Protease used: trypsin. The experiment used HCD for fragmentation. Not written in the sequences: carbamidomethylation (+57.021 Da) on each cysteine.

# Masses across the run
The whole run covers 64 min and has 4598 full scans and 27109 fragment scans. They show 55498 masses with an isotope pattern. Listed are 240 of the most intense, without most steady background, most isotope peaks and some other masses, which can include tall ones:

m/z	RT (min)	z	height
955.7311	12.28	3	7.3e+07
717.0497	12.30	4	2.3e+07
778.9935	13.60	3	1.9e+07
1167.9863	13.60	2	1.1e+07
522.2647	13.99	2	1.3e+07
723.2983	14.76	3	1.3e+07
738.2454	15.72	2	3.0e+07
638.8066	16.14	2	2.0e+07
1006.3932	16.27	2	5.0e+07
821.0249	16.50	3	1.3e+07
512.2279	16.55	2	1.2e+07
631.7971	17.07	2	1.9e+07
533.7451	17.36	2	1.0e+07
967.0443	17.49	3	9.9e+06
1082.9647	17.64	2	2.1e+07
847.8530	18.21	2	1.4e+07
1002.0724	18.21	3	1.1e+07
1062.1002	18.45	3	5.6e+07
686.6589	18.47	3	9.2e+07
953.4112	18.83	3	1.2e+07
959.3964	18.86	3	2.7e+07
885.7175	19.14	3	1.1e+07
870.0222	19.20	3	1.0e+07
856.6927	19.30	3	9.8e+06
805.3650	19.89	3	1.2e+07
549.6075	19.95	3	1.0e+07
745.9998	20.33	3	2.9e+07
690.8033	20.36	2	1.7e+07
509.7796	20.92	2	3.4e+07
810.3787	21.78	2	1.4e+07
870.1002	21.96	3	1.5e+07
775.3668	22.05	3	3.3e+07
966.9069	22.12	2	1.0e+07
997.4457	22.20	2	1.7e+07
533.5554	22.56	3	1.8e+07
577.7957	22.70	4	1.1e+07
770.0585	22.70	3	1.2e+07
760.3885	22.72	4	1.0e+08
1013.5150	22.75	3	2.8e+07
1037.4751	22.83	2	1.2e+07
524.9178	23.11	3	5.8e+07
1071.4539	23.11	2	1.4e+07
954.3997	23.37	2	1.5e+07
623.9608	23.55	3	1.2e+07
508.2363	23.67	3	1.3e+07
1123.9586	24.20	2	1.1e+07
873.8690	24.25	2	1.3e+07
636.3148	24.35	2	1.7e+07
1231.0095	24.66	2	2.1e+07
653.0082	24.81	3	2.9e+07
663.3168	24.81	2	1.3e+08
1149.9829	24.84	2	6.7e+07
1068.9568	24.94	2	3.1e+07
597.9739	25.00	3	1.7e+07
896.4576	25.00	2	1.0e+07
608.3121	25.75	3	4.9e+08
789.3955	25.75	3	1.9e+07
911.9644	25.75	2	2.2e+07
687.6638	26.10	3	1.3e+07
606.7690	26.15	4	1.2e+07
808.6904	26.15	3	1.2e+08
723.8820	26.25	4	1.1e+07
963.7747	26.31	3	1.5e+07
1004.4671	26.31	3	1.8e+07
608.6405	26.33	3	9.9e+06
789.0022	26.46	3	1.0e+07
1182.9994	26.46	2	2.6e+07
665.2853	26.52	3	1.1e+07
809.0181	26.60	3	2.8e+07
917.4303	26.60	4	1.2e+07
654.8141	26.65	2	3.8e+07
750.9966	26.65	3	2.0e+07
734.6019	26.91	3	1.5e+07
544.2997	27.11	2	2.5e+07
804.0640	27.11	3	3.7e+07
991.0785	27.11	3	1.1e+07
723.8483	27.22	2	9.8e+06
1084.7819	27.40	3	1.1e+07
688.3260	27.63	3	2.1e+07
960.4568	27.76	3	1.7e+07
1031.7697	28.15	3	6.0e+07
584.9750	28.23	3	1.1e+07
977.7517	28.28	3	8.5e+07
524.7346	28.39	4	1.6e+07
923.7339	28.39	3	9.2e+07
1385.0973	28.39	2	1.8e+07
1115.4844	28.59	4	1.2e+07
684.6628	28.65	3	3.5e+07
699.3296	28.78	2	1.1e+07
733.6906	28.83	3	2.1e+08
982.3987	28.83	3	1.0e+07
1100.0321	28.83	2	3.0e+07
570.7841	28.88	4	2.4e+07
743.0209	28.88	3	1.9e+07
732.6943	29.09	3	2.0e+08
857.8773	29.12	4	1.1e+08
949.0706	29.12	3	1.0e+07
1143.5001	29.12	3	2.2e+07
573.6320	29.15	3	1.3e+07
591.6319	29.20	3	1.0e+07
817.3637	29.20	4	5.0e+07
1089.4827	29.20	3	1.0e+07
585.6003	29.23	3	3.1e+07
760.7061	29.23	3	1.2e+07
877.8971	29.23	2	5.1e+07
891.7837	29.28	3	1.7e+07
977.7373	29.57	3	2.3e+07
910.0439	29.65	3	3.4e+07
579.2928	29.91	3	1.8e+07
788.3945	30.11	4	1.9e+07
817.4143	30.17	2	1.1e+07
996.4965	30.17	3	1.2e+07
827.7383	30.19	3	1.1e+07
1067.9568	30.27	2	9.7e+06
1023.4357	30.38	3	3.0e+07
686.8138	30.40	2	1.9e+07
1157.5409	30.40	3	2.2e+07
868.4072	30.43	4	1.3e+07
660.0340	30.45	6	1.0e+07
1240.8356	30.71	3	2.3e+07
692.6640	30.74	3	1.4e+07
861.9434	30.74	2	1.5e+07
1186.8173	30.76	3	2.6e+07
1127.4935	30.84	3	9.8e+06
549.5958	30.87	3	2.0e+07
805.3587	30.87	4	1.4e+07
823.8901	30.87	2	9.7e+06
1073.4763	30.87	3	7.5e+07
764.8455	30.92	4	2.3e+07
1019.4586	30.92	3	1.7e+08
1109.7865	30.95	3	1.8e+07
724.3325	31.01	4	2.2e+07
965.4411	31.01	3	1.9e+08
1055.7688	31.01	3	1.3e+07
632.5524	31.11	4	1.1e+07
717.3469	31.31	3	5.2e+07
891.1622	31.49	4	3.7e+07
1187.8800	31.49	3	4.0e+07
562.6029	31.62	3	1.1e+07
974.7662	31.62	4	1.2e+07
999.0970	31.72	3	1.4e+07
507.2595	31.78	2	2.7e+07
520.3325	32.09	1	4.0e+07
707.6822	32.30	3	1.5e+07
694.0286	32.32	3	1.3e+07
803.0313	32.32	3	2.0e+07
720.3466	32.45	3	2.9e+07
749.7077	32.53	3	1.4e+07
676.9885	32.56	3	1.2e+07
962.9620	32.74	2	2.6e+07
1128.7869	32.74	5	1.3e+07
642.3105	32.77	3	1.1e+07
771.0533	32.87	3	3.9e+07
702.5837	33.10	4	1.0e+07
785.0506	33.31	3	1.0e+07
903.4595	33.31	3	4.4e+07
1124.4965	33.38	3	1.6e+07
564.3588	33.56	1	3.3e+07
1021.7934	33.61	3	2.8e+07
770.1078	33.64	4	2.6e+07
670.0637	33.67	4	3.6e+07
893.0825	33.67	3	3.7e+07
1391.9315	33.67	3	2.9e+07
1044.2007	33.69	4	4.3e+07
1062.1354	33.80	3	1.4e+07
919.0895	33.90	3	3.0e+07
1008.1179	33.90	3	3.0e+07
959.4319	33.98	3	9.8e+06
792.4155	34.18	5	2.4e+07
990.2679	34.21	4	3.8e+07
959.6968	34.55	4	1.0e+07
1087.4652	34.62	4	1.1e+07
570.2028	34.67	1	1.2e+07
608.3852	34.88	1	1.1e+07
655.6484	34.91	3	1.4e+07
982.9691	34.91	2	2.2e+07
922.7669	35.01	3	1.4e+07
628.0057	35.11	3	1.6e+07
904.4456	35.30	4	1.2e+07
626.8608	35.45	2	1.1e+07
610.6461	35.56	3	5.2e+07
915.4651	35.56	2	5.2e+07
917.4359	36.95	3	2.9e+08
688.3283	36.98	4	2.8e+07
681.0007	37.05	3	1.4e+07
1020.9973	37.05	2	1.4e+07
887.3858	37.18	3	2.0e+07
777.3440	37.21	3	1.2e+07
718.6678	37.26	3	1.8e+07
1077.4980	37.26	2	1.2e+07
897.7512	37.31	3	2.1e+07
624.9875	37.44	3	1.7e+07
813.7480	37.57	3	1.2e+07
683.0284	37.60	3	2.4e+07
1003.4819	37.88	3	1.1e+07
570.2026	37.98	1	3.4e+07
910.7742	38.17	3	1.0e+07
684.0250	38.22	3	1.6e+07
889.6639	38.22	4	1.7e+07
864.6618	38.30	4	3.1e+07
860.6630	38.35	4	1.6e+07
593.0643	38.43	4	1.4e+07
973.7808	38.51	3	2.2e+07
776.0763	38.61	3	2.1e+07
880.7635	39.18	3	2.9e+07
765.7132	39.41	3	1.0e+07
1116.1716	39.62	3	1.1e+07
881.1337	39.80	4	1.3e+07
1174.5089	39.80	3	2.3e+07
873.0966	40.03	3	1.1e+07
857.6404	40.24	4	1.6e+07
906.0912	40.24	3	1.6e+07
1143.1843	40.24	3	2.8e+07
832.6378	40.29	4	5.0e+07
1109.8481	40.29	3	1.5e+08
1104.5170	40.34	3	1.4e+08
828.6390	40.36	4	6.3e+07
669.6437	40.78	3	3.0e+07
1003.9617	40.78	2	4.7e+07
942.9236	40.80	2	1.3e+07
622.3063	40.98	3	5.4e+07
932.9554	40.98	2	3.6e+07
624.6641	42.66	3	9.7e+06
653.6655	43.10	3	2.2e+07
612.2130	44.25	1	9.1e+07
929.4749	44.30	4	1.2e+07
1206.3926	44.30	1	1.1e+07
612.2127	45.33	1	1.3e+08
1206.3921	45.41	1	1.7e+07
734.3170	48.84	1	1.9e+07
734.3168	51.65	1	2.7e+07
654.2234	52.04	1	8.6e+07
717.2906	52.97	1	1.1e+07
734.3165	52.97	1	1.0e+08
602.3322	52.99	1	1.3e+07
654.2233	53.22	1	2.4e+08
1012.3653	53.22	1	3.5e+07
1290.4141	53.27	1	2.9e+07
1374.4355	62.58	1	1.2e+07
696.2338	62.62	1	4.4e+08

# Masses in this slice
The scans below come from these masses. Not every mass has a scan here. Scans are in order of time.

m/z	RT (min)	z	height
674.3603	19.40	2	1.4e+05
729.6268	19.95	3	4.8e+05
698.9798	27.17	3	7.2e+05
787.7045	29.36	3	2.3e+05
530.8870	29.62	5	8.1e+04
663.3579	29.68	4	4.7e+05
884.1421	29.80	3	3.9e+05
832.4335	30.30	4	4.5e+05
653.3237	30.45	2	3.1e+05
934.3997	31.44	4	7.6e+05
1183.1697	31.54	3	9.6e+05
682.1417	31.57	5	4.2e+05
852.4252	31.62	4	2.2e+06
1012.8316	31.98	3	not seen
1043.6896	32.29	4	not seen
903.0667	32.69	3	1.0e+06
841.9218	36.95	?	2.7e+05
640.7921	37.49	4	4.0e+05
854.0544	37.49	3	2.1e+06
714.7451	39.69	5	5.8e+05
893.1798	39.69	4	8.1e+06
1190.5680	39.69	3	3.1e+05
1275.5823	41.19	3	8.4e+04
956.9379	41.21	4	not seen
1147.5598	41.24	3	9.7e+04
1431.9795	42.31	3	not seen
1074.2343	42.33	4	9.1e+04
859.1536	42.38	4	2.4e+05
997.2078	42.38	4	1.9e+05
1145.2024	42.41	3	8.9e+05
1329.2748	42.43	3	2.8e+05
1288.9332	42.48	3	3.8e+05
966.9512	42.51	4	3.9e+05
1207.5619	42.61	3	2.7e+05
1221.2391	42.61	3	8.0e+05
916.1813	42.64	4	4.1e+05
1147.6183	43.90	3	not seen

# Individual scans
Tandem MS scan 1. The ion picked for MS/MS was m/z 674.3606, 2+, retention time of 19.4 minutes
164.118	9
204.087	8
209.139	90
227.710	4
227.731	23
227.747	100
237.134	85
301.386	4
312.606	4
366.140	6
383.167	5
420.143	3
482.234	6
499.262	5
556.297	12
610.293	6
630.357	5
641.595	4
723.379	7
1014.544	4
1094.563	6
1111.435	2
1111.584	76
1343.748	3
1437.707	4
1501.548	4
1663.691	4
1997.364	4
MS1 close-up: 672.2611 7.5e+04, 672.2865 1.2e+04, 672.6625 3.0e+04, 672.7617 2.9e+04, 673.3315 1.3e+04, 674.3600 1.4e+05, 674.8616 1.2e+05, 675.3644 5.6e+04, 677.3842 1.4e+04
Candidates, best first:
1. HVPGGGNVQIQNK (confidence 80%)
Ion assignments:
m/z 209.139: a2
m/z 237.134: b2
m/z 383.167: PGGGN internal
m/z 482.234: PGGGNV internal
m/z 499.262: y10-NH3^2
m/z 556.297: y11^2
m/z 630.357: y5
m/z 1094.563: y11-NH3
m/z 1111.584: y11

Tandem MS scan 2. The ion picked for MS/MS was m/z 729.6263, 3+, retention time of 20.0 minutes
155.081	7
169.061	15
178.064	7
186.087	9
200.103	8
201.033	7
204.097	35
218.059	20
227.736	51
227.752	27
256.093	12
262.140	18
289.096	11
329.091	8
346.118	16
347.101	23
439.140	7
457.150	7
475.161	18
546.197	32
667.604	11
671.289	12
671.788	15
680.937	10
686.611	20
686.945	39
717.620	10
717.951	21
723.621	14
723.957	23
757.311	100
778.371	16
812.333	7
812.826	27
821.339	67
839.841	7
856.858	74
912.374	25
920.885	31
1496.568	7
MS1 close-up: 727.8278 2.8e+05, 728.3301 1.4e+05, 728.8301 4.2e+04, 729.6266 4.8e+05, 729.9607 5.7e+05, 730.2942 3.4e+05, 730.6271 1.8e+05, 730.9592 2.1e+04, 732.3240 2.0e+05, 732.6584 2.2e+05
Candidates, best first:
1. (+42.01)-SGCQAQGDCCSRPYGAQDK (confidence 90%)
Ion assignments:
m/z 169.061: b2-H2O
m/z 186.087: QG internal
m/z 200.103: QA internal
m/z 218.059: GC internal
m/z 262.140: y2
m/z 289.096: CQ internal
m/z 329.091: b3-H2O
m/z 346.118: GCQ internal
m/z 347.101: b3
m/z 457.150: b4-H2O
m/z 475.161: b4
m/z 546.197: b5
m/z 667.604: y17^3
m/z 671.289: y11^2
m/z 671.788: y11^2 M+1
m/z 686.611: y18^3
m/z 686.945: y18^3 M+1
m/z 723.621: parent-H2O^3
m/z 723.957: parent-NH3^3
m/z 757.311: y13^2
m/z 778.371: y7
m/z 812.333: y14-H2O^2
m/z 812.826: y14-NH3^2
m/z 821.339: y14^2
m/z 856.858: y15^2
m/z 912.374: y16-NH3^2
m/z 920.885: y16^2

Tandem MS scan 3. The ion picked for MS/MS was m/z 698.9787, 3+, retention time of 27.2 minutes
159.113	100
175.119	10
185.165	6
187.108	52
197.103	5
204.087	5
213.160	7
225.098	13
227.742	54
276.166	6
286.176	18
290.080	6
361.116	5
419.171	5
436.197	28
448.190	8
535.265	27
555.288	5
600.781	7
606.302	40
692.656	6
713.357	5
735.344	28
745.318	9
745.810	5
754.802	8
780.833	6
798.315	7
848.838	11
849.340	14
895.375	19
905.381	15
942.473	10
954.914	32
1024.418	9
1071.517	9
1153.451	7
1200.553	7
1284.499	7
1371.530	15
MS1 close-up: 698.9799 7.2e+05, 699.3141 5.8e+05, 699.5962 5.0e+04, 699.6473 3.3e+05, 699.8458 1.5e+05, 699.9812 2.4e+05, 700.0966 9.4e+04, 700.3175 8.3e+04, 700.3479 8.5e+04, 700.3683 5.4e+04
Candidates, best first:
1. SVVLTSHSMEECEAVCTR (confidence 99%)
Ion assignments:
m/z 159.113: a2
m/z 175.119: y1
m/z 185.165: VL-CO internal
m/z 187.108: b2
m/z 197.103: SH-CO internal
m/z 213.160: VL internal
m/z 225.098: SH internal
m/z 276.166: y2
m/z 286.176: b3
m/z 290.080: EC internal
m/z 361.116: CEA internal
m/z 419.171: y3-NH3
m/z 436.197: y3
m/z 448.190: y7^2
m/z 535.265: y4
m/z 600.781: b11^2
m/z 606.302: y5
m/z 735.344: y6
m/z 745.318: b13^2
m/z 754.802: y12^2
m/z 780.833: b14^2
m/z 798.315: y13^2
m/z 848.838: y14^2
m/z 849.340: y14^2 M+1
m/z 895.375: y7
m/z 905.381: y15^2
m/z 942.473: b9
m/z 954.914: y16^2
m/z 1024.418: y8
m/z 1071.517: b10
m/z 1153.451: y9
m/z 1200.553: b11
m/z 1284.499: y10
m/z 1371.530: y11

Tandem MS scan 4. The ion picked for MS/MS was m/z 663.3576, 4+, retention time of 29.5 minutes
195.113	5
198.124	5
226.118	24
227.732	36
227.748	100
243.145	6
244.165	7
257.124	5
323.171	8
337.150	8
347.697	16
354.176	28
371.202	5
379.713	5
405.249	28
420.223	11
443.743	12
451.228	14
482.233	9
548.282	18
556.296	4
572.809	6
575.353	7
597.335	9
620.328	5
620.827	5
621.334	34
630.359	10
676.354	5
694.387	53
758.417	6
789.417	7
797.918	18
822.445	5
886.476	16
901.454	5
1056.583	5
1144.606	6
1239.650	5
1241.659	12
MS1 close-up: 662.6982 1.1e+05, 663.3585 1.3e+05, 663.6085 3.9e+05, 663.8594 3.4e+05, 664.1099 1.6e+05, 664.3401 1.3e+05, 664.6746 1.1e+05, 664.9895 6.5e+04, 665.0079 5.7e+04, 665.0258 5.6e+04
Candidates, best first:
1. GLPPPLPQQQPQQPPPQQPPQQPK (confidence 90%)
Ion assignments:
m/z 244.165: y2
m/z 323.171: QPP internal
m/z 347.697: y6^2
m/z 354.176: PQQ internal
m/z 405.249: LPPP internal
m/z 420.223: QPPP internal
m/z 451.228: PQQP internal
m/z 482.233: PQQQ internal
m/z 548.282: PQQPP internal
m/z 572.809: y10^2
m/z 575.353: b6
m/z 597.335: y5
m/z 620.827: y22^4
m/z 621.334: y11^2
m/z 630.359: PPPLPQ internal
m/z 694.387: y6
m/z 797.918: y14^2
m/z 822.445: y7
m/z 1056.583: b10
m/z 1144.606: y10
m/z 1241.659: y11

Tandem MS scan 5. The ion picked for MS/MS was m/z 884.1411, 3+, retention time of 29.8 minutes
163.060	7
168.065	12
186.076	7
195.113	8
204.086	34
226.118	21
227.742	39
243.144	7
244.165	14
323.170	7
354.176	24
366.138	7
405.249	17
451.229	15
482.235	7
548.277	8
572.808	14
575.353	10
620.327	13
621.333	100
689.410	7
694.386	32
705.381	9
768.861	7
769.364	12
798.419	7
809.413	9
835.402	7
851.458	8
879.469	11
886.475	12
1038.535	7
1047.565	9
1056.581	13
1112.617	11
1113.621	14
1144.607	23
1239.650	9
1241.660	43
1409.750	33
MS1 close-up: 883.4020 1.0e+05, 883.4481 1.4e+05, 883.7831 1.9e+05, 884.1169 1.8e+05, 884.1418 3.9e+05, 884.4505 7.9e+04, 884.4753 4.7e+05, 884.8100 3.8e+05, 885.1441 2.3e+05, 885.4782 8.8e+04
Same neutral mass as scan 4, at another charge and at about the same time. The peaks in common include that scan's b6, b10, y2, y6, y10, y10^2, y11 and y11^2.
Candidates, best first:
1. GLPPPLPQQQPQQPPPQQPPQQPK (confidence 90%)
Ion assignments:
m/z 195.113: PP internal
m/z 226.118: PQ internal
m/z 244.165: y2
m/z 323.170: QPP internal
m/z 354.176: PQQ internal
m/z 405.249: LPPP internal
m/z 451.229: PQQP internal
m/z 482.235: PQQQ internal
m/z 572.808: y10^2
m/z 575.353: b6
m/z 621.333: y11^2
m/z 694.386: y6
m/z 1038.535: y18^2
m/z 1047.565: y9
m/z 1056.581: b10
m/z 1144.607: y10
m/z 1241.660: y11
m/z 1409.750: b13

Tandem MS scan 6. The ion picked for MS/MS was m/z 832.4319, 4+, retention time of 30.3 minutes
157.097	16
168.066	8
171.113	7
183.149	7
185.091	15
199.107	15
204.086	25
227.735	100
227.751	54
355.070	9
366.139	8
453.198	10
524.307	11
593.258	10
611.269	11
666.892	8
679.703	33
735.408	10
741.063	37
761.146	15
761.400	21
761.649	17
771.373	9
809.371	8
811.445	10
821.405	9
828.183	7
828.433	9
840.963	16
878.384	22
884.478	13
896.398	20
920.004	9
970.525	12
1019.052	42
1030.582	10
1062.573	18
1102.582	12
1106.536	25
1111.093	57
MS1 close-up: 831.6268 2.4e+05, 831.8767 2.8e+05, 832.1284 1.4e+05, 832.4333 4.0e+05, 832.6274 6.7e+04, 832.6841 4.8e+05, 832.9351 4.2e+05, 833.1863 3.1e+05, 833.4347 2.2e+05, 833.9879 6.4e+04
Candidates, best first:
1. TPSPPEEASPLPSPTASPNHTLAPASPAPVRPR (confidence 90%)
Ion assignments:
m/z 157.097: PS-CO internal
m/z 171.113: a2
m/z 185.091: PS internal
m/z 199.107: b2
m/z 453.198: PPEE internal
m/z 524.307: y10^2
m/z 611.269: PPEEAS internal
m/z 666.892: y13^2
m/z 679.703: y20^3
m/z 735.408: y14^2
m/z 741.063: y22^3
m/z 761.146: y30^4
m/z 761.400: y30^4 M+1
m/z 761.649: y30^4 M+2
m/z 809.371: b8
m/z 828.183: parent-NH3^4
m/z 828.433: parent-NH3^4 M+1
m/z 840.963: y16^2
m/z 878.384: b9-H2O
m/z 884.478: y17^2
m/z 896.398: b9
m/z 920.004: y18^2
m/z 970.525: y19^2
m/z 1019.052: y20^2
m/z 1030.582: y10-NH3
m/z 1062.573: y21^2
m/z 1102.582: y22-NH3^2
m/z 1106.536: b11
m/z 1111.093: y22^2

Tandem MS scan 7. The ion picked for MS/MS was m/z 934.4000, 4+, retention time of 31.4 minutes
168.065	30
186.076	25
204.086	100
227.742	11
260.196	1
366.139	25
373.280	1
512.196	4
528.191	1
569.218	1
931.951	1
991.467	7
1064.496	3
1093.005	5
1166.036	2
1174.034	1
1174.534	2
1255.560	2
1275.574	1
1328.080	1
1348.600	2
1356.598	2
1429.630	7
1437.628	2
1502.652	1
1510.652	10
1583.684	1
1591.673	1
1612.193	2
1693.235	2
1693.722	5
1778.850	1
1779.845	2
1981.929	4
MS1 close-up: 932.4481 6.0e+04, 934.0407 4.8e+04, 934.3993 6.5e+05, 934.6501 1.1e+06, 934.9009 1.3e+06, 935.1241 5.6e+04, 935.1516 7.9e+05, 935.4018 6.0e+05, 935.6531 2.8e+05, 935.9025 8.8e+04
Candidates, best first: no confident match

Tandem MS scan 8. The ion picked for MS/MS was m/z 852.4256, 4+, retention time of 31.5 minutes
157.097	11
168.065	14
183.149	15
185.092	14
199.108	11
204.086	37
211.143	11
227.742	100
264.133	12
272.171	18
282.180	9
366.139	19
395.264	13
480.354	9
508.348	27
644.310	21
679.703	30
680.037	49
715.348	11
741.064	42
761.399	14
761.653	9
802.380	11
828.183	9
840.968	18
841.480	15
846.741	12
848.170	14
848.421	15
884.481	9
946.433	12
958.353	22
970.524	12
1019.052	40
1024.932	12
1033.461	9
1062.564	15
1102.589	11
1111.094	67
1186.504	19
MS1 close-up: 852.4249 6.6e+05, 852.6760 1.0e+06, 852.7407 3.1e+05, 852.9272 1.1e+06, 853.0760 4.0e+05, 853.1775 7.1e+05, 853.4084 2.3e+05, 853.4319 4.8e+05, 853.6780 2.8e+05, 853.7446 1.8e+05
Relative to scan 6, the neutral mass is about 79.97 Da heavier. Recurring here: scan 6's y16^2, y17^2, y19^2, y20^2, y20^3, y21^2, y22^2 and y22^3. Moved by the same mass: scan 6's b11 to 1186.504.
Candidates, best first:
1. TPS(+79.97)PPEEASPLPSPTASPNHTLAPASPAPVRPR (confidence 65%)
2. TPSPPEEAS(+79.97)PLPSPTASPNHTLAPASPAPVRPR (confidence 20%)
The peaks do not settle the modification site.
Ion assignments for the first candidate:
m/z 157.097: SP-CO internal
m/z 183.149: PL-CO internal
m/z 185.092: SP internal
m/z 199.108: b2
m/z 211.143: PL internal
m/z 272.171: y2
m/z 282.180: LAP internal
m/z 679.703: y20^3
m/z 680.037: y20^3 M+1
m/z 741.064: y22^3
m/z 840.968: y16^2
m/z 848.170: parent-NH3^4
m/z 848.421: parent-NH3^4 M+1
m/z 884.481: y17^2
m/z 958.353: b9-H2O
m/z 970.524: y19^2
m/z 1019.052: y20^2
m/z 1062.564: y21^2
m/z 1102.589: y22-NH3^2
m/z 1111.094: y22^2
m/z 1186.504: b11

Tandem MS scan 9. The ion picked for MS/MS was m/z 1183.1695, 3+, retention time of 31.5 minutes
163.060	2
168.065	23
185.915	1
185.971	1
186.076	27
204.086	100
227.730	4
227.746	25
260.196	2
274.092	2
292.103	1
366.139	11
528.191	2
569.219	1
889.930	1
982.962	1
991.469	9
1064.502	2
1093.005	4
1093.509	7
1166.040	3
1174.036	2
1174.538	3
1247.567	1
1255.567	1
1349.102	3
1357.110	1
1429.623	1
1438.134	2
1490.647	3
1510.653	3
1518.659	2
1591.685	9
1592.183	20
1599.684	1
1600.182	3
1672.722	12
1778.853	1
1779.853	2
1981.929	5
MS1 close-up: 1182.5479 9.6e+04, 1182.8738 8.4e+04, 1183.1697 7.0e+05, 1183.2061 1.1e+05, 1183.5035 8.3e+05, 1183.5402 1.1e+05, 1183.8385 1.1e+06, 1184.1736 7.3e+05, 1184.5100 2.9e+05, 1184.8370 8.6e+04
Candidates, best first: none found

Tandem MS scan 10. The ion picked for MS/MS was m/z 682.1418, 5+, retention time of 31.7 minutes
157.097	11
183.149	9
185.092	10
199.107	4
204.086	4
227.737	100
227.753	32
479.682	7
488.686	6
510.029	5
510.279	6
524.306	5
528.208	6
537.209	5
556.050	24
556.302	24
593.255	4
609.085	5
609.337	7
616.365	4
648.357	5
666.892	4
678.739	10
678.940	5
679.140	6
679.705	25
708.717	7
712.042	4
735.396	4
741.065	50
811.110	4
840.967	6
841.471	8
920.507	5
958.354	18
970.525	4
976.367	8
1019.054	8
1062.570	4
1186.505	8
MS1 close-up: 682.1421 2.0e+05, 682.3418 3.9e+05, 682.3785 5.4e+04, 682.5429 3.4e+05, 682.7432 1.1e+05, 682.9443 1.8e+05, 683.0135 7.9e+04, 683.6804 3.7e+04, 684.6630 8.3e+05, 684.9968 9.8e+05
Compared with scan 6, this peptide measures about 79.97 Da heavier. The peaks in common include that scan's y10^2, y13^2, y16^2, y19^2, y20^2, y20^3, y21^2 and y22^3. Moved by the same mass: that scan's b9 to 976.367, b11 to 1186.505.
Candidates, best first:
1. TPS(+79.97)PPEEASPLPSPTASPNHTLAPASPAPVRPR (confidence 70%)
2. TPSPPEEAS(+79.97)PLPSPTASPNHTLAPASPAPVRPR (confidence 10%)
The peaks do not settle the modification site.
Ion assignments for the first candidate:
m/z 199.107: b2
m/z 524.306: y10^2
m/z 616.365: y12^2
m/z 666.892: y13^2
m/z 678.739: parent-NH3^5
m/z 678.940: parent-NH3^5 M+1
m/z 679.140: parent-NH3^5 M+2
m/z 679.705: y20^3
m/z 708.717: y21^3
m/z 741.065: y22^3
m/z 811.110: y24^3
m/z 840.967: y16^2
m/z 841.471: y16^2 M+1
m/z 958.354: b9-H2O
m/z 970.525: y19^2
m/z 976.367: b9
m/z 1019.054: y20^2
m/z 1062.570: y21^2
m/z 1186.505: b11

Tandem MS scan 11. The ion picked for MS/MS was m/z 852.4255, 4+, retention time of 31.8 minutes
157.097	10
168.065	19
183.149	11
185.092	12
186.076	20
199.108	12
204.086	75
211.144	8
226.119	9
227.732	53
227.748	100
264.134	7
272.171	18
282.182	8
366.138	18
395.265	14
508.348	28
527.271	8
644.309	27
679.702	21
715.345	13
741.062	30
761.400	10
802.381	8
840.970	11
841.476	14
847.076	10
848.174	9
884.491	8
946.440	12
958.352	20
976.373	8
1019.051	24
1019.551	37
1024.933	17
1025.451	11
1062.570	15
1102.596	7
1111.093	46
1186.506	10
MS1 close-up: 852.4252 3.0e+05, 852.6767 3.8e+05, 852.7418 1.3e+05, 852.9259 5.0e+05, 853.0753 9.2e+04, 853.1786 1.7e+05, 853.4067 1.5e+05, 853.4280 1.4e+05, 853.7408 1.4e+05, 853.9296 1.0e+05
Against scan 6, this peptide measures about 79.97 Da heavier. Recurring here: that scan's b2, y16^2, y17^2, y20^2, y20^3, y21^2, y22^2 and y22^3. Shifted by that mass: that scan's b9 to 976.373, b11 to 1186.506.
Candidates, best first:
1. TPS(+79.97)PPEEASPLPSPTASPNHTLAPASPAPVRPR (confidence 65%)
2. TPSPPEEAS(+79.97)PLPSPTASPNHTLAPASPAPVRPR (confidence 15%)
The peaks do not settle the modification site.
Ion assignments for the first candidate:
m/z 199.108: b2
m/z 272.171: y2
m/z 282.182: LAP internal
m/z 679.702: y20^3
m/z 741.062: y22^3
m/z 840.970: y16^2
m/z 841.476: y16^2 M+1
m/z 848.174: parent-NH3^4
m/z 884.491: y17^2
m/z 958.352: b9-H2O
m/z 976.373: b9
m/z 1019.051: y20^2
m/z 1019.551: y20^2 M+1
m/z 1062.570: y21^2
m/z 1102.596: y22-NH3^2
m/z 1111.093: y22^2
m/z 1186.506: b11

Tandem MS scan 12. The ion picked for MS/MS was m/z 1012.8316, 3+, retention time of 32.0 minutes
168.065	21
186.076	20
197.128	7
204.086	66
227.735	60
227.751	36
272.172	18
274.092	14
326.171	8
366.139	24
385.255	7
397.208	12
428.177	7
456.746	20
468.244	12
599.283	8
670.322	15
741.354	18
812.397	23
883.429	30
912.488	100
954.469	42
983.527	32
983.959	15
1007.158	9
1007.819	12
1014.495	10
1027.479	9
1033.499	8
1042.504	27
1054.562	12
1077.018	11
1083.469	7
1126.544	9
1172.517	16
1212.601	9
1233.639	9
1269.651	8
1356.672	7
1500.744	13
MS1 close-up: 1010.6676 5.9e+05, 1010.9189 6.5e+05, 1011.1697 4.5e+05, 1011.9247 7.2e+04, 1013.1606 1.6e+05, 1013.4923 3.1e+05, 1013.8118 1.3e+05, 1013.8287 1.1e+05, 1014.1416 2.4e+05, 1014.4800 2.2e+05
Candidates, best first:
1. PVEAAMAAAAAPASGNGVGSSGGTAAPGSGAGTLPR (confidence 99%)
Ion assignments:
m/z 197.128: b2
m/z 272.172: y2
m/z 326.171: b3
m/z 385.255: y3
m/z 397.208: b4
m/z 456.746: y10^2
m/z 468.244: b5
m/z 599.283: b6
m/z 670.322: b7
m/z 741.354: b8
m/z 812.397: b9
m/z 883.429: b10
m/z 912.488: y10
m/z 954.469: b11
m/z 983.527: y11
m/z 1007.158: parent-NH3^3
m/z 1033.499: b12-H2O
m/z 1054.562: y12
m/z 1269.651: y15
m/z 1356.672: y16
m/z 1500.744: y18

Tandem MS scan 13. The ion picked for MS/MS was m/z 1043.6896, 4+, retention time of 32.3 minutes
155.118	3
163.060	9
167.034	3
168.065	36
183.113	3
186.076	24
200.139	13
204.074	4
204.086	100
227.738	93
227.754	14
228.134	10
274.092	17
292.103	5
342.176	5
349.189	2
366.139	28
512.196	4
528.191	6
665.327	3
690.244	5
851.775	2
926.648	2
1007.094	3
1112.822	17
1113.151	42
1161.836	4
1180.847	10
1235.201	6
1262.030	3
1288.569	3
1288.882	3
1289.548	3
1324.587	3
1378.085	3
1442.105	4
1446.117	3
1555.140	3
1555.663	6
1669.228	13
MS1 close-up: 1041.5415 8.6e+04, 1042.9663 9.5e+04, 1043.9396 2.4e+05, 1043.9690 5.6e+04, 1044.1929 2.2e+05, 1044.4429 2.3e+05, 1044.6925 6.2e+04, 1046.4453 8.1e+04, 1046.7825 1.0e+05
Candidates, best first: no reliable match

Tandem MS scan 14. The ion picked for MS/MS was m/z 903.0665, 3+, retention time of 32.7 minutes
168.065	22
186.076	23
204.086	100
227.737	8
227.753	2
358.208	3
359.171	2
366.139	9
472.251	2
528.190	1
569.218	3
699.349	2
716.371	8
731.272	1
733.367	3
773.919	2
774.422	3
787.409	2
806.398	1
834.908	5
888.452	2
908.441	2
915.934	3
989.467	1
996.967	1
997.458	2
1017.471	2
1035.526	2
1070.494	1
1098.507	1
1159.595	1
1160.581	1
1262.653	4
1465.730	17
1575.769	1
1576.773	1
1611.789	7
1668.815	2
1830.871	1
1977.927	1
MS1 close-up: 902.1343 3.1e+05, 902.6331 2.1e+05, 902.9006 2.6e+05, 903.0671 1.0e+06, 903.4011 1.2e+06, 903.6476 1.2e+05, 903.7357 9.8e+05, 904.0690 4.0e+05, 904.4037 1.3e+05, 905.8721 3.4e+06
Candidates, best first:
1. IN(+1444.53)FTAPFNPNK (confidence 90%)
Ion assignments:
m/z 168.065: ox HexNAc-2H2O
m/z 186.076: ox HexNAc-H2O
m/z 204.086: ox HexNAc
m/z 358.208: y3
m/z 359.171: PFN internal
m/z 366.139: ox HexHexNAc
m/z 472.251: y4
m/z 528.190: ox Hex2HexNAc
m/z 699.349: y6-NH3
m/z 716.371: y6
m/z 733.367: Y1^2
m/z 787.409: y7
m/z 806.398: Y1+Fuc^2
m/z 834.908: Y2^2
m/z 888.452: y8
m/z 915.934: Y3^2
m/z 996.967: Y4^2
m/z 1035.526: y9
m/z 1262.653: Y0
m/z 1465.730: Y1
m/z 1611.789: Y1+Fuc
m/z 1668.815: Y2
m/z 1830.871: Y3

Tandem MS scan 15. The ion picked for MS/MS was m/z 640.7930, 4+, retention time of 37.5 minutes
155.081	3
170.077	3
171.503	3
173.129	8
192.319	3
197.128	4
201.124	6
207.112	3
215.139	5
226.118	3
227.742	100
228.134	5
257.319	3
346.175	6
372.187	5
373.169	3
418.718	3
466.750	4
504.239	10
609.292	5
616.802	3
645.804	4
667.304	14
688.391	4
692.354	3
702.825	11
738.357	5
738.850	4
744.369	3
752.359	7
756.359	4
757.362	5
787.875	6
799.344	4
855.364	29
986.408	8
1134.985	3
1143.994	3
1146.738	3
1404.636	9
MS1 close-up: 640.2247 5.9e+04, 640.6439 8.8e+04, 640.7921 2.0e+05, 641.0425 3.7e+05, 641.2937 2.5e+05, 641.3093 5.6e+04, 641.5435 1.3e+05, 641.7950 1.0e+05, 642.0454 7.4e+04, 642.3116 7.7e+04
Candidates, best first:
1. VTYLVHDFEEGGGVAMGMYNQDK (confidence 90%)
Ion assignments:
m/z 173.129: a2
m/z 201.124: b2
m/z 228.134: GVA internal
m/z 346.175: b3-H2O
m/z 372.187: y3-H2O
m/z 373.169: y3-NH3
m/z 504.239: y4
m/z 645.804: b11^2
m/z 667.304: y5
m/z 702.825: b13^2
m/z 752.359: b14^2
m/z 787.875: b15^2
m/z 855.364: y7
m/z 986.408: y8
m/z 1404.636: b13

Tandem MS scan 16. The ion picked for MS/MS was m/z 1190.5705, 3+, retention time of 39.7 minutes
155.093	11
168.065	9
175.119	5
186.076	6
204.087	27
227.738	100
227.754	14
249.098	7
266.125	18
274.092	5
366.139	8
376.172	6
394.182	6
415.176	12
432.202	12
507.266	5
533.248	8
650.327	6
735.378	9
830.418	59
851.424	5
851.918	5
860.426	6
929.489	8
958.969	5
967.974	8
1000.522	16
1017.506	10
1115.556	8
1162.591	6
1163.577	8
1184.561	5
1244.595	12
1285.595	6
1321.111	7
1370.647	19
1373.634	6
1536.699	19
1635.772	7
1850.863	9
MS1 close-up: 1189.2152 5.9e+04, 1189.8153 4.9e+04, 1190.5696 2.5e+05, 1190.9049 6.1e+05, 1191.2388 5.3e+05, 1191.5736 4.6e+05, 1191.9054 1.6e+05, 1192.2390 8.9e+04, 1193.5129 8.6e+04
Candidates, best first:
1. HQQLLDLAQDHFSSVSQVYEEDAVPSITPCR (confidence 99%)
Ion assignments:
m/z 175.119: y1
m/z 249.098: b2-NH3
m/z 266.125: b2
m/z 376.172: b3-H2O
m/z 394.182: b3
m/z 415.176: y3-NH3
m/z 432.202: y3
m/z 507.266: b4
m/z 533.248: y4
m/z 650.327: b11^2
m/z 735.378: b6
m/z 830.418: y7
m/z 851.424: b15-H2O^2
m/z 851.918: b15-NH3^2
m/z 860.426: b15^2
m/z 929.489: y8
m/z 958.969: b17-H2O^2
m/z 967.974: b17^2
m/z 1000.522: y9
m/z 1017.506: b18^2
m/z 1115.556: y10
m/z 1162.591: b10
m/z 1184.561: parent-H2O^3
m/z 1244.595: y11
m/z 1285.595: b22^2
m/z 1321.111: b23^2
m/z 1370.647: b24^2
m/z 1373.634: y12
m/z 1536.699: y13
m/z 1635.772: y14
m/z 1850.863: y16

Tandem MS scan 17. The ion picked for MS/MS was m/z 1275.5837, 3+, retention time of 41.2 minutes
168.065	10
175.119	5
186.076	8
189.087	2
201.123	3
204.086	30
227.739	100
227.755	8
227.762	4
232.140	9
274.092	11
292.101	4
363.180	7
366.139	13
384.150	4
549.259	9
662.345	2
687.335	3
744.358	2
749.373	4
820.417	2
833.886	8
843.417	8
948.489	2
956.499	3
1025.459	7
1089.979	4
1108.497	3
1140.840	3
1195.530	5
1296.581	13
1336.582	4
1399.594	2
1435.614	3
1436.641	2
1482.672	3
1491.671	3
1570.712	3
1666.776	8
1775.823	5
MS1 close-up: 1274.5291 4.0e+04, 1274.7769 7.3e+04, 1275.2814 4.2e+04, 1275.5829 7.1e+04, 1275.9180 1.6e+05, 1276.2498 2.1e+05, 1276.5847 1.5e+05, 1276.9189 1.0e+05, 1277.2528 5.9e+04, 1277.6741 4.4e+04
Candidates, best first:
1. DITSQAAGVLAQSSTSEEPDGNPSSVTSCQASLWMGR (confidence 99%)
Ion assignments:
m/z 175.119: y1
m/z 201.123: a2
m/z 232.140: y2
m/z 363.180: y3
m/z 384.150: PDGN internal
m/z 549.259: y4
m/z 662.345: y5
m/z 687.335: b7
m/z 744.358: b8
m/z 749.373: y6
m/z 820.417: y7
m/z 833.886: y15^2
m/z 843.417: b9
m/z 956.499: b10
m/z 1025.459: y19^2
m/z 1089.979: y20^2
m/z 1108.497: y9
m/z 1195.530: y10
m/z 1296.581: y11
m/z 1399.594: y26^2
m/z 1482.672: y13
m/z 1491.671: y28^2
m/z 1666.776: y15
m/z 1775.823: b18

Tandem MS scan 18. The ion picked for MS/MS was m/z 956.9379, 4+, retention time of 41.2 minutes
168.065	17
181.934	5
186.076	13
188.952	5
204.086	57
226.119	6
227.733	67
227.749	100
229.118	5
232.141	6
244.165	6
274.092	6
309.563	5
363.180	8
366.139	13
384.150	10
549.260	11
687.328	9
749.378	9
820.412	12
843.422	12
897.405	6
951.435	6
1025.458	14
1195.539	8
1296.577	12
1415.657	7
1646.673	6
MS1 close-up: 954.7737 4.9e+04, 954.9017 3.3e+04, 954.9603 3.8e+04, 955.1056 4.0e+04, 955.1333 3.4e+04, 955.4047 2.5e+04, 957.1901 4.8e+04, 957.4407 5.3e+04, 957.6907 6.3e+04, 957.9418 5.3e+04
Same neutral mass as scan 17, in a different charge state and at about the same time. Recurring here: scan 17's y2, y3, y4, y6, y7, y10, y11 and y19^2.
Candidates, best first:
1. DITSQAAGVLAQSSTSEEPDGNPSSVTSCQASLWMGR (confidence 90%)
Ion assignments:
m/z 229.118: b2
m/z 232.141: y2
m/z 363.180: y3
m/z 384.150: PDGN internal
m/z 549.260: y4
m/z 687.328: b7
m/z 749.378: y6
m/z 820.412: y7
m/z 843.422: b9
m/z 1025.458: y19^2
m/z 1195.539: y10
m/z 1296.577: y11

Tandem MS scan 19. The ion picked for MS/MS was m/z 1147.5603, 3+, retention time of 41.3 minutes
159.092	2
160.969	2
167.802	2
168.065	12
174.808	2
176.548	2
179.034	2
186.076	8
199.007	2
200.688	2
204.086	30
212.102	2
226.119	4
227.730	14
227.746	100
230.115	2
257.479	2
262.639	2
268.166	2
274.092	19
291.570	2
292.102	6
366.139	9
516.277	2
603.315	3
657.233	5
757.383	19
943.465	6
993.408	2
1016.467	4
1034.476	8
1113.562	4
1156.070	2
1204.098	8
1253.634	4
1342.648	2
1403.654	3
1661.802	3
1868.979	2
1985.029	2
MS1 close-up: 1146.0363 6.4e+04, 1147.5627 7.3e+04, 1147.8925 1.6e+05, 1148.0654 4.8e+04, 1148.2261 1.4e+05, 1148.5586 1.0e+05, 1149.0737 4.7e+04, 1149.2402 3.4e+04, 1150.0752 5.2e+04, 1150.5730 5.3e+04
Candidates, best first:
1. SEPGSQTTFVPQPLGAGQESESLGLWPGSGPNTK (confidence 60%)
Ion assignments:
m/z 159.092: W immonium
m/z 516.277: y5
m/z 603.315: y6
m/z 757.383: y8
m/z 943.465: y9
m/z 1016.467: b10-H2O
m/z 1034.476: b10
m/z 1113.562: y11
m/z 1204.098: y24^2
m/z 1253.634: y25^2

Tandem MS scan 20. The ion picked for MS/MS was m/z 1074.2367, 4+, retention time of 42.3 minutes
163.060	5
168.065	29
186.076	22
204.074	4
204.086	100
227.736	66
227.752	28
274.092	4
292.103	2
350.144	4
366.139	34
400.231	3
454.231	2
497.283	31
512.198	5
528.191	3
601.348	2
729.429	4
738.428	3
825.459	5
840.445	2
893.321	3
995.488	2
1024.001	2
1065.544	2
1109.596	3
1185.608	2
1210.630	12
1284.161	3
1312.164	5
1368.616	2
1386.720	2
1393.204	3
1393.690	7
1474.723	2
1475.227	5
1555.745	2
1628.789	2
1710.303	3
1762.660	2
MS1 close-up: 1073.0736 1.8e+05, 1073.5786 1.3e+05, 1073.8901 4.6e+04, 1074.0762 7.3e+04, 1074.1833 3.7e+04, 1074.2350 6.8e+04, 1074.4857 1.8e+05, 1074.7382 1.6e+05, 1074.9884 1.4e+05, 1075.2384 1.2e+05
Candidates, best first:
1. IGPGEPLELLCNVSGALPPAGR with an N-glycan of about 2077 Da, composition not settled (confidence 90%)
Ion assignments:
m/z 168.065: ox HexNAc-2H2O
m/z 186.076: ox HexNAc-H2O
m/z 204.086: ox HexNAc
m/z 366.139: ox HexHexNAc
m/z 400.231: y4
m/z 454.231: b5
m/z 497.283: y5
m/z 512.198: ox HexHexNAcFuc
m/z 528.191: ox Hex2HexNAc
m/z 738.428: y8
m/z 825.459: y9
m/z 1210.630: Y1^2
m/z 1312.164: Y2^2
m/z 1393.204: Y3^2

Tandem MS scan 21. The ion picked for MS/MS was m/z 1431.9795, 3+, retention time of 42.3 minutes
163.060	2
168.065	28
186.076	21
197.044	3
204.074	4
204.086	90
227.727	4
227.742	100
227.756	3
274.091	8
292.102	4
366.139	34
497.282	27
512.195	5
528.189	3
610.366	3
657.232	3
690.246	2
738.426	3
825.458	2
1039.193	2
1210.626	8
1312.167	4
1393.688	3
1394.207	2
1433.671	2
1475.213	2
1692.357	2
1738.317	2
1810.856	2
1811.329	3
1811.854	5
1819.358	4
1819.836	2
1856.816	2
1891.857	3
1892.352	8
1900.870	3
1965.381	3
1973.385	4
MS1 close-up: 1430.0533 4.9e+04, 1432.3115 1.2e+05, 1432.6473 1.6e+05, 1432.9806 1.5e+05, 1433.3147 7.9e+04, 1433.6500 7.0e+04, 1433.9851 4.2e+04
Candidates, best first: unassigned

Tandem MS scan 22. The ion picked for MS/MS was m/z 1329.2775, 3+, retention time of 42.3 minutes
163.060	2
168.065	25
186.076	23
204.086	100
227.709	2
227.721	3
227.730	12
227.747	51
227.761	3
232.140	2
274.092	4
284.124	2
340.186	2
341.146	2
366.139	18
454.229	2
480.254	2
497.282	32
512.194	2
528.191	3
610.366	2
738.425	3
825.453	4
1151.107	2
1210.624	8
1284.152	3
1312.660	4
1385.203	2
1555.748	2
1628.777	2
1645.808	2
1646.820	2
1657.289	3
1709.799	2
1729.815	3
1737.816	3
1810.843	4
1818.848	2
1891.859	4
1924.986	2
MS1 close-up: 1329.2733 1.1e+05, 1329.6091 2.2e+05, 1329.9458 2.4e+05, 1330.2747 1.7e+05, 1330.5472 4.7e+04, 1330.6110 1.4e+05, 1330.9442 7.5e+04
Candidates, best first:
1. IGPGEPLELLCNVSGALPPAGR carrying about 1769 Da of N-glycan of unsettled composition (confidence 90%)
Ion assignments:
m/z 168.065: ox HexNAc-2H2O
m/z 186.076: ox HexNAc-H2O
m/z 204.086: ox HexNAc
m/z 232.140: y2
m/z 284.124: PGE internal
m/z 340.186: EPL internal
m/z 341.146: GPGE internal
m/z 366.139: ox HexHexNAc
m/z 454.229: b5
m/z 480.254: y5-NH3
m/z 497.282: y5
m/z 512.194: ox HexHexNAcFuc
m/z 528.191: ox Hex2HexNAc
m/z 610.366: y6
m/z 738.425: y8
m/z 825.453: y9
m/z 1210.624: Y1^2
m/z 1385.203: Y2+Fuc^2

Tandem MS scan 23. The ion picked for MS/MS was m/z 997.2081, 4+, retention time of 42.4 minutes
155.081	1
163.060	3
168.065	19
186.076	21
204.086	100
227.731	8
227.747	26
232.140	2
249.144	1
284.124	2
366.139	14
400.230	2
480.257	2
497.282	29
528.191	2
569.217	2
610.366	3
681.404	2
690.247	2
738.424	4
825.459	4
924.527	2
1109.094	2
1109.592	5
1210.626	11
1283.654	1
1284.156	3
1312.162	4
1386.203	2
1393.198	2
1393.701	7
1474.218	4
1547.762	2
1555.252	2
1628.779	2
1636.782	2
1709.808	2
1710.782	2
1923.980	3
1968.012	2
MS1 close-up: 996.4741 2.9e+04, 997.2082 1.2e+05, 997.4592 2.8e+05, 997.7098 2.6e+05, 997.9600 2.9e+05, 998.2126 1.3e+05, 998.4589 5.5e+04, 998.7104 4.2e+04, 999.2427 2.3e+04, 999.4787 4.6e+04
Candidates, best first:
1. IGPGEPLELLCN(+1768.64)VSGALPPAGR (confidence 90%)
Ion assignments:
m/z 155.081: GP internal
m/z 168.065: ox HexNAc-2H2O
m/z 186.076: ox HexNAc-H2O
m/z 204.086: ox HexNAc
m/z 232.140: y2
m/z 249.144: y5^2
m/z 284.124: PGE internal
m/z 366.139: ox HexHexNAc
m/z 400.230: y4
m/z 480.257: y5-NH3
m/z 497.282: y5
m/z 528.191: ox Hex2HexNAc
m/z 610.366: y6
m/z 681.404: y7
m/z 738.424: y8
m/z 825.459: y9
m/z 924.527: y10
m/z 1109.094: Y0^2
m/z 1109.592: Y0^2 M+1
m/z 1210.626: Y1^2
m/z 1283.654: Y1+Fuc^2
m/z 1284.156: Y1+Fuc^2 M+1
m/z 1312.162: Y2^2
m/z 1393.198: Y3^2
m/z 1474.218: Y4^2
m/z 1555.252: Y5^2
m/z 1968.012: b20-H2O

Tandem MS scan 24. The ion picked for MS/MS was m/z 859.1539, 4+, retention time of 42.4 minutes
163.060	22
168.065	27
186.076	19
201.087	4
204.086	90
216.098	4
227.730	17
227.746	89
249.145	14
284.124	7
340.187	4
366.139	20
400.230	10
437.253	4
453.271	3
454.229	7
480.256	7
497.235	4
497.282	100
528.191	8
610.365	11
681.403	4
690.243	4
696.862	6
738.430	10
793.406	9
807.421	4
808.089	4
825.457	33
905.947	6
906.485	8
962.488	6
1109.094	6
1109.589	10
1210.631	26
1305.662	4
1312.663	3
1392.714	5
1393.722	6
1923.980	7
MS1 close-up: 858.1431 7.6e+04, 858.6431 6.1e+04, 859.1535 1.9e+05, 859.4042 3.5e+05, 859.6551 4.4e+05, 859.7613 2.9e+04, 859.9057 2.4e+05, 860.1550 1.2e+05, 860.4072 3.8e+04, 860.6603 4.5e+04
Candidates, best first:
1. IGPGEPLELLCN(+1216.42)VSGALPPAGR (confidence 90%)
Ion assignments:
m/z 168.065: ox HexNAc-2H2O
m/z 186.076: ox HexNAc-H2O
m/z 204.086: ox HexNAc
m/z 216.098: SGA internal
m/z 249.145: y5^2
m/z 284.124: PGE internal
m/z 340.187: EPL internal
m/z 366.139: ox HexHexNAc
m/z 400.230: y4
m/z 453.271: PLEL internal
m/z 454.229: b5
m/z 480.256: y5-NH3
m/z 497.282: y5
m/z 528.191: ox Hex2HexNAc
m/z 610.365: y6
m/z 681.403: y7
m/z 738.430: y8
m/z 793.406: b8
m/z 807.421: Y1^3
m/z 825.457: y9
m/z 906.485: b9
m/z 1109.094: Y0^2
m/z 1109.589: Y0^2 M+1
m/z 1210.631: Y1^2
m/z 1392.714: b13
m/z 1393.722: b13 M+1

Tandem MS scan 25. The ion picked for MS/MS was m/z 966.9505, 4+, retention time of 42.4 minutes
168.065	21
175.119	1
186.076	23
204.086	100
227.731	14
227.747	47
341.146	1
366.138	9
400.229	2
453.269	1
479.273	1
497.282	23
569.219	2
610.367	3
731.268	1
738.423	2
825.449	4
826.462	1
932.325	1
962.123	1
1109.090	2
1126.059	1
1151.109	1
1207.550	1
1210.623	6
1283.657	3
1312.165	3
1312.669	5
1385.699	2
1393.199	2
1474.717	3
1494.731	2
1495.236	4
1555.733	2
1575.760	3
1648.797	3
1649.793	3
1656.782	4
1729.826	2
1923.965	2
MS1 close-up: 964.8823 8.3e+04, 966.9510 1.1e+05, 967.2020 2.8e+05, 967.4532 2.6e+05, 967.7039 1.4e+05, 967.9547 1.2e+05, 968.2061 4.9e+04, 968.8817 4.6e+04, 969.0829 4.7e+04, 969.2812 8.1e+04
Candidates, best first:
1. IGPGEPLELLCN(+1647.61)VSGALPPAGR (confidence 90%)
Ion assignments:
m/z 168.065: ox HexNAc-2H2O
m/z 175.119: y1
m/z 186.076: ox HexNAc-H2O
m/z 204.086: ox HexNAc
m/z 341.146: GPGE internal
m/z 366.138: ox HexHexNAc
m/z 400.229: y4
m/z 453.269: PLEL internal
m/z 497.282: y5
m/z 610.367: y6
m/z 738.423: y8
m/z 825.449: y9
m/z 1109.090: Y0^2
m/z 1210.623: Y1^2
m/z 1283.657: Y1+Fuc^2
m/z 1312.165: Y2^2
m/z 1312.669: Y2^2 M+1
m/z 1393.199: Y3^2

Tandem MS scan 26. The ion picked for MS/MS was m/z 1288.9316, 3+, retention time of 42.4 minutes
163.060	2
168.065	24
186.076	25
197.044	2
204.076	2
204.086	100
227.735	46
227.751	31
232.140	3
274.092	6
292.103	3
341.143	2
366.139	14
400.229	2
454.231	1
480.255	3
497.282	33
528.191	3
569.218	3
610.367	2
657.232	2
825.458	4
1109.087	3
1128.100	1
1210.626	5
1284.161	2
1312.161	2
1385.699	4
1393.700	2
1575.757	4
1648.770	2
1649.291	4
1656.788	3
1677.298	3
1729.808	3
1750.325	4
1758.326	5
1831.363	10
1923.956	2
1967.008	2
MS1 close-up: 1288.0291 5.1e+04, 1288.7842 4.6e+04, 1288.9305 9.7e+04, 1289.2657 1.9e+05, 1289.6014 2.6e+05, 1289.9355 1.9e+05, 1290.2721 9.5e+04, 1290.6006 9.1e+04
Candidates, best first:
1. IGPGEPLELLCNVSGALPPAGR with an N-glycan of about 1648 Da, composition not settled (confidence 90%)
Ion assignments:
m/z 168.065: ox HexNAc-2H2O
m/z 186.076: ox HexNAc-H2O
m/z 204.086: ox HexNAc
m/z 232.140: y2
m/z 341.143: GPGE internal
m/z 366.139: ox HexHexNAc
m/z 400.229: y4
m/z 454.231: b5
m/z 480.255: y5-NH3
m/z 497.282: y5
m/z 528.191: ox Hex2HexNAc
m/z 610.367: y6
m/z 825.458: y9
m/z 1109.087: Y0^2
m/z 1210.626: Y1^2
m/z 1312.161: Y2^2

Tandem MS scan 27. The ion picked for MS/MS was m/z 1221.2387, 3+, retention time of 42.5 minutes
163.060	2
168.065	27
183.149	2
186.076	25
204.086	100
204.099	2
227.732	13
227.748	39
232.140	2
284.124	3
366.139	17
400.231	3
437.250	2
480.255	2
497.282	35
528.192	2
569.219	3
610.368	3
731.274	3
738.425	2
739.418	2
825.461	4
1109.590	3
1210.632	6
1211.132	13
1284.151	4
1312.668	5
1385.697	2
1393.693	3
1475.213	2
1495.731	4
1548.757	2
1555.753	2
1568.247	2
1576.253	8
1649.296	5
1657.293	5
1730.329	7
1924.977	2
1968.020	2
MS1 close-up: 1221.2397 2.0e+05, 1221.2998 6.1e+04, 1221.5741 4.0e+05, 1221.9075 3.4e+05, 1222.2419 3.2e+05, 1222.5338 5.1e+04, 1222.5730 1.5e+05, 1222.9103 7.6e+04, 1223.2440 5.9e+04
Candidates, best first: unknown

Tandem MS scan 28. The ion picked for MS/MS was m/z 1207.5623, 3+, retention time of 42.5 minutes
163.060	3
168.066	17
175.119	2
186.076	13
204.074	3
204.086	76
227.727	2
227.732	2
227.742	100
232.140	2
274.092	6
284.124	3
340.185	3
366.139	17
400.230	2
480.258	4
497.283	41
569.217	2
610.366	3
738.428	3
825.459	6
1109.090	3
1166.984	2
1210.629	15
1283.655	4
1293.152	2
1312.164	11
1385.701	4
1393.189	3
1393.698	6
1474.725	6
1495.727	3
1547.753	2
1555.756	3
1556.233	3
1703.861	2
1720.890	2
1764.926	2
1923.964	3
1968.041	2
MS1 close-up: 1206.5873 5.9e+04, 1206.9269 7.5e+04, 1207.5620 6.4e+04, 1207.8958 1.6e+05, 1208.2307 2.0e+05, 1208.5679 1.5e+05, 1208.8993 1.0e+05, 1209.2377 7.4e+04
Candidates, best first:
1. IGPGEPLELLCN(+1403.51)VSGALPPAGR (confidence 90%)
Ion assignments:
m/z 168.066: ox HexNAc-2H2O
m/z 175.119: y1
m/z 186.076: ox HexNAc-H2O
m/z 204.086: ox HexNAc
m/z 232.140: y2
m/z 284.124: PGE internal
m/z 340.185: EPL internal
m/z 366.139: ox HexHexNAc
m/z 400.230: y4
m/z 480.258: y5-NH3
m/z 497.283: y5
m/z 610.366: y6
m/z 738.428: y8
m/z 825.459: y9
m/z 1109.090: Y0^2
m/z 1210.629: Y1^2
m/z 1283.655: Y1+Fuc^2
m/z 1312.164: Y2^2
m/z 1393.189: Y3^2
m/z 1393.698: Y3^2 M+1
m/z 1703.861: b17-NH3
m/z 1720.890: b17
m/z 1968.041: b20-H2O

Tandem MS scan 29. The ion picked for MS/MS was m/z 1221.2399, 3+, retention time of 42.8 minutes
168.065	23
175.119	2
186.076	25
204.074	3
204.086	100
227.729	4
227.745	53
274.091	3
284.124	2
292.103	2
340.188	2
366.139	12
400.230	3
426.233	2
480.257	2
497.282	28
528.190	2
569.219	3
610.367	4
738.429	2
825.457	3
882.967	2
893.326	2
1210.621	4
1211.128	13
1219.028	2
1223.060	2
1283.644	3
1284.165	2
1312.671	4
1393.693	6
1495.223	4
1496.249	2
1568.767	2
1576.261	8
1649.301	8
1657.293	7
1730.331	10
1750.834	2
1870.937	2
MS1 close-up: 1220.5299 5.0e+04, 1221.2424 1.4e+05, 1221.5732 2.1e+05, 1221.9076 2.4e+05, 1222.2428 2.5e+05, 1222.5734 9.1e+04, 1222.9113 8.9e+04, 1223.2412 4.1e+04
Candidates, best first:
1. IGPGEPLELLCNVSGALPPAGR with an N-glycan of about 1445 Da, composition not settled (confidence 90%)
Ion assignments:
m/z 168.065: ox HexNAc-2H2O
m/z 175.119: y1
m/z 186.076: ox HexNAc-H2O
m/z 204.086: ox HexNAc
m/z 284.124: PGE internal
m/z 340.188: EPL internal
m/z 366.139: ox HexHexNAc
m/z 400.230: y4
m/z 480.257: y5-NH3
m/z 497.282: y5
m/z 528.190: ox Hex2HexNAc
m/z 610.367: y6
m/z 738.429: y8
m/z 825.457: y9
m/z 1210.621: Y1^2
m/z 1283.644: Y1+Fuc^2

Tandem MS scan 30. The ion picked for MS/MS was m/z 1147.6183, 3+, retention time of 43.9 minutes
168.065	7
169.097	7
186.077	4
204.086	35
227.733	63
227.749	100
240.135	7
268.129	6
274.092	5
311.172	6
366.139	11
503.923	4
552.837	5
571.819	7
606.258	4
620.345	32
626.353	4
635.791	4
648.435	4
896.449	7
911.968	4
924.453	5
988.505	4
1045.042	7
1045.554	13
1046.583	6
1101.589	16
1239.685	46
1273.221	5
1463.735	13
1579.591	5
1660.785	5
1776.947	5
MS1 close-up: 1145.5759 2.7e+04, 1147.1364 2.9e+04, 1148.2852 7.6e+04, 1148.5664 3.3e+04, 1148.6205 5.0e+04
Candidates, best first:
1. HGLSSVDSLPLDELPSTVQLLPPPTPAPAPAPAR (confidence 60%)
Ion assignments:
m/z 240.135: APA internal
m/z 571.819: y12^2
m/z 620.345: y13^2
m/z 626.353: PSTVQL internal
m/z 896.449: b9
m/z 988.505: b19^2
m/z 1045.042: b20^2
m/z 1101.589: b21^2
m/z 1239.685: y13
m/z 1273.221: y25^2
m/z 1463.735: b14

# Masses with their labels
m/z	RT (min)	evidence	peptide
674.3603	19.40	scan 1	HVPGGGNVQIQNK (uncertain)
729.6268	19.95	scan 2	(+42.01)-SGCQAQGDCCSRPYGAQDK
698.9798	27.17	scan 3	SVVLTSHSMEECEAVCTR
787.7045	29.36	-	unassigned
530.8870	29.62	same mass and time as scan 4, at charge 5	GLPPPLPQQQPQQPPPQQPPQQPK
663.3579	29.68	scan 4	GLPPPLPQQQPQQPPPQQPPQQPK
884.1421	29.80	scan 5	GLPPPLPQQQPQQPPPQQPPQQPK
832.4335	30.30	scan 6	TPSPPEEASPLPSPTASPNHTLAPASPAPVRPR
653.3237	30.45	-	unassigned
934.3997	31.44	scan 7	unassigned
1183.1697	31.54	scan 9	unassigned
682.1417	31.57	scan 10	TPS(+79.97)PPEEASPLPSPTASPNHTLAPASPAPVRPR (uncertain)
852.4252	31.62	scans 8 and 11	TPS(+79.97)PPEEASPLPSPTASPNHTLAPASPAPVRPR (site uncertain)
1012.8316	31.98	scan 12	PVEAAMAAAAAPASGNGVGSSGGTAAPGSGAGTLPR
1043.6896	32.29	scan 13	unassigned
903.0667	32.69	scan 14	IN(+1444.53)FTAPFNPNK
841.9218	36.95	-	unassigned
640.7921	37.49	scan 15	VTYLVHDFEEGGGVAMGMYNQDK
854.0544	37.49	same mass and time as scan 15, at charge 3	VTYLVHDFEEGGGVAMGMYNQDK
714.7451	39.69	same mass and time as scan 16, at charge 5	HQQLLDLAQDHFSSVSQVYEEDAVPSITPCR
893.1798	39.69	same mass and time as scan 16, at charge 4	HQQLLDLAQDHFSSVSQVYEEDAVPSITPCR
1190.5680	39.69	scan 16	HQQLLDLAQDHFSSVSQVYEEDAVPSITPCR
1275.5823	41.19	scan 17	DITSQAAGVLAQSSTSEEPDGNPSSVTSCQASLWMGR
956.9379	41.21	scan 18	DITSQAAGVLAQSSTSEEPDGNPSSVTSCQASLWMGR
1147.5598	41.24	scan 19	SEPGSQTTFVPQPLGAGQESESLGLWPGSGPNTK (uncertain)
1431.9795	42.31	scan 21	unassigned
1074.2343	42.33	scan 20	IGPGEPLELLCNVSGALPPAGR with an N-glycan of about 2077 Da, composition not settled
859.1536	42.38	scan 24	IGPGEPLELLCN(+1216.42)VSGALPPAGR
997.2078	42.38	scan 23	IGPGEPLELLCN(+1768.64)VSGALPPAGR
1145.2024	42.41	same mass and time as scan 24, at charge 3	IGPGEPLELLCN(+1216.42)VSGALPPAGR
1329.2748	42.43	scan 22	IGPGEPLELLCNVSGALPPAGR plus an N-glycan near 1769 Da; its composition is open
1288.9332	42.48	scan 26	IGPGEPLELLCNVSGALPPAGR, glycosylated (about 1648 Da of glycan, composition uncertain)
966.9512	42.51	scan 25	IGPGEPLELLCN(+1647.61)VSGALPPAGR
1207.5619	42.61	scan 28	IGPGEPLELLCN(+1403.51)VSGALPPAGR
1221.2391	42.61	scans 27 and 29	IGPGEPLELLCNVSGALPPAGR plus an N-glycan near 1445 Da; its composition is open
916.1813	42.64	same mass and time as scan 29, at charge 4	IGPGEPLELLCNVSGALPPAGR, glycosylated (about 1445 Da of glycan, composition uncertain)
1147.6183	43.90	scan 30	HGLSSVDSLPLDELPSTVQLLPPPTPAPAPAPAR (uncertain)